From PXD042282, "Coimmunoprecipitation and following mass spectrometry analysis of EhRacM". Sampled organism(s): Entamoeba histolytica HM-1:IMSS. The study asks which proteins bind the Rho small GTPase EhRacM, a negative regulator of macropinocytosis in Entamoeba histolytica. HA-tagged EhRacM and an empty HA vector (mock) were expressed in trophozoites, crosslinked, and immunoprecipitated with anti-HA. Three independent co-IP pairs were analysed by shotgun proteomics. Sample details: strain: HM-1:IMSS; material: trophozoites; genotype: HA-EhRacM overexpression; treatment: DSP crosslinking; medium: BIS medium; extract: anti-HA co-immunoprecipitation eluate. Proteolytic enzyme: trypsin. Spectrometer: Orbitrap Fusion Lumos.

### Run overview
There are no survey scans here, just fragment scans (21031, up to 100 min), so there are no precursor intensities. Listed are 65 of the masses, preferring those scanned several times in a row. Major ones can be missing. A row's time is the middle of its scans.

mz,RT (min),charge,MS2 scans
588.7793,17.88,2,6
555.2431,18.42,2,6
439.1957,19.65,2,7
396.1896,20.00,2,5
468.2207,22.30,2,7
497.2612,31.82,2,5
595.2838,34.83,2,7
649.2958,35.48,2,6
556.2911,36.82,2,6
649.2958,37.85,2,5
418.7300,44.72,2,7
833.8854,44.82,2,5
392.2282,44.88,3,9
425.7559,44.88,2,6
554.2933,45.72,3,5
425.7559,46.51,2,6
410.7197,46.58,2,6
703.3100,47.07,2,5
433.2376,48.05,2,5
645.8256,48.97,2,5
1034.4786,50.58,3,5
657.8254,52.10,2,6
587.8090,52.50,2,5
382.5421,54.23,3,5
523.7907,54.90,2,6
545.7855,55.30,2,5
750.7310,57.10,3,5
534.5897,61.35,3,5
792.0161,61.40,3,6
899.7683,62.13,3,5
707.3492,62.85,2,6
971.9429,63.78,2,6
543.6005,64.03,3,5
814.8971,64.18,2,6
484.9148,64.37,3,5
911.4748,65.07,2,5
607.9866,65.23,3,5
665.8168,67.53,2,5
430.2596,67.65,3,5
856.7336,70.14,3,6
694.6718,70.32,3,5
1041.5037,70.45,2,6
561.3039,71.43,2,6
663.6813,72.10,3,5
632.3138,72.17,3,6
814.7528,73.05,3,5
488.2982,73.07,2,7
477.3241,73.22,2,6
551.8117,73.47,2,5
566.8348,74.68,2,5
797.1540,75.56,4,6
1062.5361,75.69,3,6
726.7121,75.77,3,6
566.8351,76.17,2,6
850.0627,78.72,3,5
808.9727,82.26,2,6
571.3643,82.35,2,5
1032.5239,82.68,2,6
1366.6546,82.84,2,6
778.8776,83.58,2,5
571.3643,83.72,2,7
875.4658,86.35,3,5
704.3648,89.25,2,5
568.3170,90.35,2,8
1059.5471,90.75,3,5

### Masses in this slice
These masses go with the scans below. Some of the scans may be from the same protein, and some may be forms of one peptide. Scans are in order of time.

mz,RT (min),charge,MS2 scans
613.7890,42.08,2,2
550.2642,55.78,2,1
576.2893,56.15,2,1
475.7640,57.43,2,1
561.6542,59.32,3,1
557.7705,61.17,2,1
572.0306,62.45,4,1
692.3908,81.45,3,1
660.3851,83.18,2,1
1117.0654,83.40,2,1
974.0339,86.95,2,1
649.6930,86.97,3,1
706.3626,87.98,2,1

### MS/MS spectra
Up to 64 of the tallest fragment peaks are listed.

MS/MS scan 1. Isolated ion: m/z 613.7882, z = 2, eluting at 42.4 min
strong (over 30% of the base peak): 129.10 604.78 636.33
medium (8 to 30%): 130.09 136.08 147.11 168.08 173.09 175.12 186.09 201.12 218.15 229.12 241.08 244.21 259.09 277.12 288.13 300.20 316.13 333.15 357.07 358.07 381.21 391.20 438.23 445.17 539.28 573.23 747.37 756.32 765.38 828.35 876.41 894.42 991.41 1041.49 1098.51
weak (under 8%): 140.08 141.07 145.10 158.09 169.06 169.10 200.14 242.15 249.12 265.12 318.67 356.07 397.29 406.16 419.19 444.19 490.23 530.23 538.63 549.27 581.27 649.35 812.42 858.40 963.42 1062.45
Peak annotations: y1-H2O = 129.10 | y1-NH3 = 130.09 | imm. Y = 136.08 | y1 = 147.11 | a2 = 158.09 | b2-H2O = 168.08 | b2-NH3 = 169.06 | b2 = 186.09 | y2-H2O = 200.14 | y2-NH3 = 201.12 | y2 = 218.15 | internal-EE-H2O = 241.08 | internal-FE-CO = 249.12 | internal-EE = 259.09 | internal-FE = 277.12 | b3-NH3 = 316.13 | y6 2+ = 318.67 | b3 = 333.15 | y3 = 381.21 | internal-FEE = 406.16 | internal-PTGY = 419.19 | y4 = 438.23 | b4-H2O = 444.19 | b4-NH3 = 445.17 | internal-PTGYA = 490.23 | y5 = 539.28 | b5-H2O = 573.23 | parent-H2O 2+ = 604.78 | y6 = 636.33 | y7-H2O = 747.37 | y7 = 765.38 | b8-H2O = 828.35 | y8-H2O = 876.41 | y8 = 894.42 | b9-H2O = 991.41 | y9 = 1041.49 | b10-H2O = 1062.45 | y10 = 1098.51
Interpretation: QGFEEPTGYAK 0.99

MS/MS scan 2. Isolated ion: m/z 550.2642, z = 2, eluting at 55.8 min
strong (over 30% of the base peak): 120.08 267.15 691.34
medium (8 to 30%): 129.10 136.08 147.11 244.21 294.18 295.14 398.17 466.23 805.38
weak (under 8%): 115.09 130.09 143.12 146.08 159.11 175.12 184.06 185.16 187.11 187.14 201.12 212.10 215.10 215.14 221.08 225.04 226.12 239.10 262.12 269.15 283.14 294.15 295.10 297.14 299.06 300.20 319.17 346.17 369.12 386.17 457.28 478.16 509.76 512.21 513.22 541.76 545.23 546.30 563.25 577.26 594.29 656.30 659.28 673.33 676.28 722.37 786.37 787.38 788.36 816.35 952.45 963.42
Peak annotations: imm. F = 120.08 | y1-H2O = 129.10 | y1-NH3 = 130.09 | y1 = 147.11 | internal-NP = 212.10 | internal-PQ = 226.12 | internal-FN = 262.12 | a2 = 267.15 | internal-PQG = 283.14 | y2 = 294.18 | b2 = 295.14 | y6 2+ = 346.17 | internal-PQGD = 398.17 | y4 = 466.23 | internal-PQGDF = 545.23 | y5-NH3 = 577.26 | y5 = 594.29 | y6-H2O = 673.33 | y6 = 691.34 | y7-H2O = 787.38 | y7-NH3 = 788.36 | y7 = 805.38 | y8 = 952.45
Interpretation: FFNPQGDFK 0.99

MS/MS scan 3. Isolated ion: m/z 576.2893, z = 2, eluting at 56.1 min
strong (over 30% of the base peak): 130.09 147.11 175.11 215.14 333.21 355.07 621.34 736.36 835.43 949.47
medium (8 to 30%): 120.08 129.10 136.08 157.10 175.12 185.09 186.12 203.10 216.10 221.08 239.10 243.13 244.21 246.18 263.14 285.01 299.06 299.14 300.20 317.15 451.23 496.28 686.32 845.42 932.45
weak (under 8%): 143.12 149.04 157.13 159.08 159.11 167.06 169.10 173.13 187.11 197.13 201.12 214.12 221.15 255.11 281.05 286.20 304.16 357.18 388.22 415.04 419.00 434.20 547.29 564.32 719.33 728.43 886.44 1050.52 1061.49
Peak annotations: imm. F = 120.08 | a2 = 175.11 | y1 = 175.12 | b2-H2O = 185.09 | internal-NV-CO = 186.12 | b2 = 203.10 | internal-NV = 214.12 | internal-TN = 216.10 | b3-H2O = 299.14 | y2 = 304.16 | b3 = 317.15 | y3-NH3 = 434.20 | y3 = 451.23 | y4-NH3 = 547.29 | y4 = 564.32 | y5 = 621.34 | y6-NH3 = 719.33 | y6 = 736.36 | y7 = 835.43 | y8-NH3 = 932.45 | y8 = 949.47 | y9 = 1050.52
Interpretation: TTNVDGLFER 0.99

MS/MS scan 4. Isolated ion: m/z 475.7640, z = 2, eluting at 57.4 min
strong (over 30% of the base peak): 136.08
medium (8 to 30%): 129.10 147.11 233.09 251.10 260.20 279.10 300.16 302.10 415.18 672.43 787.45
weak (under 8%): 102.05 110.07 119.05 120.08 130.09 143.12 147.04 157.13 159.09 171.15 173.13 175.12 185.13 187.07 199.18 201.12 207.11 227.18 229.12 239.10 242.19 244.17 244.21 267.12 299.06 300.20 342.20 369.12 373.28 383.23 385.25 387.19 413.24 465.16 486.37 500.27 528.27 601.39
Peak annotations: y1-H2O = 129.10 | y1-NH3 = 130.09 | imm. Y = 136.08 | y1 = 147.11 | internal-DA = 187.07 | internal-LI-CO = 199.18 | internal-DL-CO = 201.12 | internal-LI = 227.18 | internal-DL = 229.12 | y2-H2O = 242.19 | a2 = 251.10 | y2 = 260.20 | b2 = 279.10 | internal-ADL = 300.16 | internal-DAD = 302.10 | internal-DLI = 342.20 | y3 = 373.28 | internal-ADLI = 413.24 | internal-DADL = 415.18 | b4 = 465.16 | y4 = 486.37 | y5 = 601.39 | y6 = 672.43 | y7 = 787.45
Interpretation: YDADLILK 0.99

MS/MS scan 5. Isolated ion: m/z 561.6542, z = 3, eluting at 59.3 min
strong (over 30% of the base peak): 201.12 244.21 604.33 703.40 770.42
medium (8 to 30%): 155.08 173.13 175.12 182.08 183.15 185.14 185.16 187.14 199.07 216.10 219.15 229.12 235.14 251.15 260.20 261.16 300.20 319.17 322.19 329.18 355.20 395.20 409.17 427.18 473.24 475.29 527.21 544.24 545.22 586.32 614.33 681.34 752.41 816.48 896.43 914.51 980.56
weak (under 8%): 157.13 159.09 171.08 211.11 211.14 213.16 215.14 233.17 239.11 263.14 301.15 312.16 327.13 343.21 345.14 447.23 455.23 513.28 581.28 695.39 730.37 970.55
Peak annotations: a2 = 235.14 | y2 = 260.20 | b2 = 263.14 | internal-ESQ-H2O = 327.13 | internal-SQL = 329.18 | internal-ESQ = 345.14 | internal-TVGP = 355.20 | internal-HTVG = 395.20 | y4 = 475.29 | b4 = 513.28 | y5-H2O = 586.32 | y5 = 604.33 | b5 = 614.33 | b6-H2O = 695.39 | y6 = 703.40 | b7-H2O = 752.41 | b7 = 770.42 | y7 = 816.48 | y9 = 970.55 | b9 = 980.56
Interpretation: YVIHTVGPIVESQLK 0.99

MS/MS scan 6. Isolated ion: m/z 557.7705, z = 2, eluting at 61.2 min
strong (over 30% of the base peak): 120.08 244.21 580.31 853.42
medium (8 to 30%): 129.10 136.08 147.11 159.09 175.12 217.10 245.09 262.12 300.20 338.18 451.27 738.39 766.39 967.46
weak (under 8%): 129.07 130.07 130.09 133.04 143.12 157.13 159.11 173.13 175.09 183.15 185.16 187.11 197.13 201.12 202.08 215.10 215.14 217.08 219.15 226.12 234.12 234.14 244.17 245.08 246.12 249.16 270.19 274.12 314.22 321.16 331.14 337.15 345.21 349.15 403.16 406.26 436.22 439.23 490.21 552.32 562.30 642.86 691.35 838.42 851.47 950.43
Peak annotations: imm. F = 120.08 | imm. Y = 136.08 | imm. W = 159.09 | y1 = 175.12 | internal-NS = 202.08 | a2 = 234.12 | b2-NH3 = 245.09 | internal-SW-CO = 246.12 | b2 = 262.12 | internal-SW = 274.12 | a3 = 321.16 | b3-H2O = 331.14 | y2 = 338.18 | b3 = 349.15 | internal-SWE = 403.16 | y3 = 451.27 | y4-H2O = 562.30 | y4 = 580.31 | y5 = 766.39 | y6 = 853.42 | y7-NH3 = 950.43 | y7 = 967.46
Interpretation: FNSWEIYR 0.99

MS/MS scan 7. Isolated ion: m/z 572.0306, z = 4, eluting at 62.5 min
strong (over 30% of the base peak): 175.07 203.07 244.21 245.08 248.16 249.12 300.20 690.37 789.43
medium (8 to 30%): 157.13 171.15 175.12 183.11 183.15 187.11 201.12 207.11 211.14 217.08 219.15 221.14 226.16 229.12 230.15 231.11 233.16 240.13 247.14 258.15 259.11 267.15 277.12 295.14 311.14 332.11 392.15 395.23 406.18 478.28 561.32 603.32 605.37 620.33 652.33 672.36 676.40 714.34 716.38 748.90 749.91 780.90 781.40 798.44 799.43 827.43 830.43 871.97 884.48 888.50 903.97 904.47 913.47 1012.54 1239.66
Peak annotations: a2 = 175.07 | b2 = 203.07 | y2-H2O = 230.15 | y2 = 248.16 | b3 = 332.11 | internal-DEF = 392.15 | y3 = 395.23 | y5 = 605.37 | y11-CH4SO 2+ = 620.33 | y11 2+ = 652.33 | y6 = 676.40 | y12 2+ = 716.38 | y13-CH4SO 2+ = 748.90 | y13 2+ = 780.90 | y13 2+ isotope = 781.40 | y14-CH4SO 2+ = 798.44 | y14 2+ = 830.43 | y15-CH4SO 2+ = 871.97 | y15 2+ = 903.97 | y15 2+ isotope = 904.47 | y11-CH4SO = 1239.66
Interpretation: SDEFFVEKPHM(ox)VM(ox)APLFTK 0.99

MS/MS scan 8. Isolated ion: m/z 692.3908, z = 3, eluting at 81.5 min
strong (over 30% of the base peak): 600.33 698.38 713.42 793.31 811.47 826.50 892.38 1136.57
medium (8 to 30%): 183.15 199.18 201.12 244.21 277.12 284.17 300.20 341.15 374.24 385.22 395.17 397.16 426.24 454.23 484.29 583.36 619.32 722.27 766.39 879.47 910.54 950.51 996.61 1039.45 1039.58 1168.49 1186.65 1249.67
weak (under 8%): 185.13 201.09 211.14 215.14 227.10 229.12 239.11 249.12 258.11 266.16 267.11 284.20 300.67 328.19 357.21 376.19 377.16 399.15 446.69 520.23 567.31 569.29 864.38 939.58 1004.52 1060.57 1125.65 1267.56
Peak annotations: internal-AEG = 258.11 | internal-GIL = 284.20 | y5 2+ = 300.67 | internal-PEN = 341.15 | y6 2+ = 357.21 | y3 = 374.24 | internal-LPEN = 454.23 | y5 = 600.33 | b6 = 619.32 | y6 = 713.42 | b7 = 766.39 | y7 = 826.50 | b8 = 879.47 | y8 = 939.58 | b9 = 950.51 | y9 = 996.61 | y10 = 1125.65 | b11 = 1136.57 | b12 = 1249.67
Interpretation: KAASNFFLAEGILLPENIK 0.99
Probable co-eluting peptide: HEQPDDAVFEVIDVVTHK (3+, m/z 693.34): b2 = 267.11 | y2 = 284.17 | y3 = 385.22 | b3 = 395.17 | y4 = 484.29 | y5 = 583.36 | y6 = 698.38 | b6 = 722.27 | b7 = 793.31 | y7 = 811.47 | b8 = 892.38 | y8 = 910.54 | b9 = 1039.45 | y9 = 1039.58 | b10 = 1168.49 | y10 = 1186.65 | b11 = 1267.56

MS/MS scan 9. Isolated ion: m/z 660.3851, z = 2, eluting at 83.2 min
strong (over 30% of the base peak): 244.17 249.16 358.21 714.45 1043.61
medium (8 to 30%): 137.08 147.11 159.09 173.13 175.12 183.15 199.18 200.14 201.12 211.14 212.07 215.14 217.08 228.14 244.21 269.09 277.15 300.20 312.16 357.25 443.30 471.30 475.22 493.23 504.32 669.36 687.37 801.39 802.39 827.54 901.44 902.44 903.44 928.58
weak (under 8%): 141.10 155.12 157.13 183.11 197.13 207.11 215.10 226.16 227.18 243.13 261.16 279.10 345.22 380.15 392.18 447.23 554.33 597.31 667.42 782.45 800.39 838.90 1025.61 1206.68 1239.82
Peak annotations: y1 = 147.11 | internal-LP-CO = 183.15 | internal-TL-H2O = 197.13 | internal-LP = 211.14 | internal-TL = 215.14 | internal-DT = 217.08 | y2-H2O = 226.16 | y2 = 244.17 | a2 = 249.16 | internal-LF = 261.16 | b2 = 277.15 | internal-YD = 279.10 | y3 = 357.25 | internal-PLF = 358.21 | internal-YDT = 380.15 | b3 = 392.18 | internal-LPLF = 471.30 | b4-H2O = 475.22 | b4 = 493.23 | y4 = 504.32 | y6 = 714.45 | y7 = 827.54 | y8 = 928.58 | y9-H2O = 1025.61 | y9 = 1043.61 | y10 = 1206.68
Interpretation: LYDTLPLFLPK 0.99

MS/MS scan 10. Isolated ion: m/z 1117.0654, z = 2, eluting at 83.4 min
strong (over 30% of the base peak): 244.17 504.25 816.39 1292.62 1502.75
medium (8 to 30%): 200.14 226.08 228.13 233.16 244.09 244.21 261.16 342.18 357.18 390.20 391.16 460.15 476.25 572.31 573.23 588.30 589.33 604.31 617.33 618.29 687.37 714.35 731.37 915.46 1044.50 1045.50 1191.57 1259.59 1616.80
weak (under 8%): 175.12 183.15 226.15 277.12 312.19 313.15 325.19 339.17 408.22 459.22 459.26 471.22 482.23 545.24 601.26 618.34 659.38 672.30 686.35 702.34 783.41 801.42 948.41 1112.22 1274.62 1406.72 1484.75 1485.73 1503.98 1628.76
Peak annotations: internal-NI-CO = 200.14 | internal-EN-H2O = 226.08 | y2-H2O = 226.15 | internal-NI = 228.13 | a2 = 233.16 | internal-EN = 244.09 | y2 = 244.17 | b2 = 261.16 | internal-FE = 277.12 | internal-PLT = 312.19 | internal-INP = 325.19 | internal-ENI-H2O = 339.17 | internal-NIN = 342.18 | internal-ENI = 357.18 | b3 = 390.20 | internal-FEN = 391.16 | internal-PLTF = 459.26 | internal-PDSC(cam) = 460.15 | internal-ENIN = 471.22 | a4 = 476.25 | b4 = 504.25 | internal-PLTFE = 588.30 | a5 = 589.33 | y5 = 604.31 | b5 = 617.33 | internal-PLTFEV = 687.37 | b6-NH3 = 714.35 | b6 = 731.37 | y7 = 816.39 | y8 = 915.46 | y9 = 1044.50 | y10 = 1191.57 | y11-H2O = 1274.62 | y11 = 1292.62 | y13-H2O = 1484.75 | y13-NH3 = 1485.73 | y13 = 1502.75 | y14 = 1616.80
Interpretation: IFENINPLTFEVPDSC(cam)IPK 0.99

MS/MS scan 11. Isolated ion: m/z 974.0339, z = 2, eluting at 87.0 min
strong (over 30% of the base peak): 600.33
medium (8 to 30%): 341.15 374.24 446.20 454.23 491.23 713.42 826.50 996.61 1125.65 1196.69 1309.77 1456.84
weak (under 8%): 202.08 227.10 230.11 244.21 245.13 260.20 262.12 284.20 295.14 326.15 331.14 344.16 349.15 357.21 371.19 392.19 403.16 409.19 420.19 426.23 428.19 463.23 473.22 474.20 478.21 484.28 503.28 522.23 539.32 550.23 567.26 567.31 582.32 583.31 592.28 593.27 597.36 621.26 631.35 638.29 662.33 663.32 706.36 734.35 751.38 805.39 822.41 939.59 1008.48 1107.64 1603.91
Relative to scan 8, the neutral mass is about 128.10 Da lighter. Recurring here: scan 8's y3, y5, y6, y7, y8, y9 and y10. Moved by the same mass: scan 8's b6 to 491.23 (b5 here), b7 to 638.29 (b6 here), b8 to 751.38 (b7 here), b9 to 822.41 (b8 here), b11 to 1008.48 (b10 here).
Peak annotations: internal-SN = 202.08 | internal-PE = 227.10 | b3 = 230.11 | y2 = 260.20 | internal-NF = 262.12 | internal-GIL = 284.20 | internal-FF = 295.14 | b4-H2O = 326.15 | internal-SNF-H2O = 331.14 | internal-PEN = 341.15 | b4 = 344.16 | internal-SNF = 349.15 | y3-NH3 = 357.21 | internal-LAEG = 371.19 | y3 = 374.24 | internal-NFF = 409.19 | internal-ASNF = 420.19 | internal-LPEN = 454.23 | a5 = 463.23 | b5-H2O = 473.22 | b5-NH3 = 474.20 | b5 = 491.23 | y4 = 503.28 | y5-H2O = 582.32 | y5-NH3 = 583.31 | y5 = 600.33 | b6-NH3 = 621.26 | b6 = 638.29 | y6 = 713.42 | b7-NH3 = 734.35 | b7 = 751.38 | b8-NH3 = 805.39 | b8 = 822.41 | y7 = 826.50 | y8 = 939.59 | y9 = 996.61 | b10 = 1008.48 | y10-H2O = 1107.64 | y10 = 1125.65 | y11 = 1196.69 | y12 = 1309.77 | y13 = 1456.84 | y14 = 1603.91
Interpretation: AASNFFLAEGILLPENIK 0.99

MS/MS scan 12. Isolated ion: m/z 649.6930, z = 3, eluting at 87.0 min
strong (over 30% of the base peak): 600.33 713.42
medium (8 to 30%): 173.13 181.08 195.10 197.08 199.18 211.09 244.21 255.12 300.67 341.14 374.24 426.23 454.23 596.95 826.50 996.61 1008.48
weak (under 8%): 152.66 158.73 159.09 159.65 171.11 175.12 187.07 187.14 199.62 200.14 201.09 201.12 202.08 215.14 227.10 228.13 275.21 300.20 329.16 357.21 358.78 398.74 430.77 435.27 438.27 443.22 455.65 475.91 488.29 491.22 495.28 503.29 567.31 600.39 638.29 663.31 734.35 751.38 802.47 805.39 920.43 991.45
Same neutral mass as scan 11, in a different charge state and at about the same time. Shared peaks include scan 11's b7, b10, y3, y4, y5, y6, y7 and y9.
Peak annotations: internal-GI = 171.11 | internal-EG = 187.07 | internal-NI-CO = 200.14 | internal-AE = 201.09 | internal-SN = 202.08 | internal-PE = 227.10 | internal-NI = 228.13 | y5 2+ = 300.67 | internal-PEN = 341.14 | y6 2+ = 357.21 | y3 = 374.24 | internal-LPEN = 454.23 | b5 = 491.22 | y4 = 503.29 | y5 = 600.33 | b6 = 638.29 | y6 = 713.42 | b7-NH3 = 734.35 | b7 = 751.38 | y14 2+ = 802.47 | b8-NH3 = 805.39 | y7 = 826.50 | b10-NH3 = 991.45 | y9 = 996.61 | b10 = 1008.48
Interpretation: AASNFFLAEGILLPENIK 0.99

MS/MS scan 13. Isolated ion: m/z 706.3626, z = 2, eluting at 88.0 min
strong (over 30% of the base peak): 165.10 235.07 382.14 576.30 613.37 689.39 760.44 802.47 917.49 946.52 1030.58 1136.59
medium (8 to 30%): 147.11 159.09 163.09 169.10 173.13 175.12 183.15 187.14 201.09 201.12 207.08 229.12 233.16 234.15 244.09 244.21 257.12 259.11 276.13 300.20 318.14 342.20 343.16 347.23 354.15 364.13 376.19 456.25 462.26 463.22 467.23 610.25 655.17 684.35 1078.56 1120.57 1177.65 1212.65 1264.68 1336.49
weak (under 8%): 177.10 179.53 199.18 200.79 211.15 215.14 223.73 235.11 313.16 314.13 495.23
Peak annotations: y1 = 147.11 | internal-LS-CO = 173.13 | internal-LS = 201.12 | a2 = 207.08 | internal-ID = 229.12 | y2 = 234.15 | b2 = 235.07 | internal-SF = 235.11 | b3-CH4SO = 318.14 | internal-IDL = 342.20 | internal-IND = 343.16 | y3 = 347.23 | a3 = 354.15 | b3-H2O = 364.13 | internal-FID = 376.19 | b3 = 382.14 | internal-DLIN = 456.25 | y4 = 462.26 | internal-SFID = 463.22 | a4 = 467.23 | b4 = 495.23 | y5 = 576.30 | b5 = 610.25 | y6 = 689.39 | y7 = 802.47 | y8 = 917.49 | y9 = 1030.58 | y10 = 1177.65 | y11 = 1264.68
Interpretation: M(ox)SFIDLINDLSK 0.99

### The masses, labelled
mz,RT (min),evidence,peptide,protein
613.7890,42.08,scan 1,QGFEEPTGYAK,Uncharacterized protein (C4M8N0)
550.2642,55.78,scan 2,FFNPQGDFK,Uncharacterized protein (C4M8N0)
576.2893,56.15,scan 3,TTNVDGLFER,Uncharacterized protein (C4M8N0)
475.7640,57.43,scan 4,YDADLILK,"Translation initiation factor, putative (C4M9X9)"
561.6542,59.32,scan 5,YVIHTVGPIVESQLK,Uncharacterized protein (C4M8N0)
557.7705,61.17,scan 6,FNSWEIYR,Uncharacterized protein (C4M8N0)
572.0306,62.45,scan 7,SDEFFVEKPHM(ox)VM(ox)APLFTK,Uncharacterized protein (C4M8N0)
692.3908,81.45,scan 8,KAASNFFLAEGILLPENIK,"Translation initiation factor, putative (C4M9X9)"
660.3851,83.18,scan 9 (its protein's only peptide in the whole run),LYDTLPLFLPK,"Sir2 family transcriptional regulator, putative (C4M6Q0) (rests on one peptide)"
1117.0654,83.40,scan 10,IFENINPLTFEVPDSC(cam)IPK,Uncharacterized protein (C4M8N0)
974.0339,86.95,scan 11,AASNFFLAEGILLPENIK,"Translation initiation factor, putative (C4M9X9)"
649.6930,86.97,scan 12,AASNFFLAEGILLPENIK,"Translation initiation factor, putative (C4M9X9)"
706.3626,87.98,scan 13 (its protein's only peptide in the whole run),M(ox)SFIDLINDLSK,Mon2/Sec7/BIG1-like dimerisation and cyclophilin-binding domain-containing protein (C4M1B6) (rests on one peptide)

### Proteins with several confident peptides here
- Scans 1, 2, 3, 5, 6, 7 and 10: 7 peptides of Uncharacterized protein (EHI_114350, C4M8N0). These scans cover residues 70-77, 191-201, 212-226, 450-459, 467-475, 497-515 and 529-547 of its 627 residues.
- Scans 4, 8, 11 and 12: 3 peptides of Translation initiation factor, putative (EHI_179390, C4M9X9). These scans cover residues 51-58 and 88-106 of its 110 residues.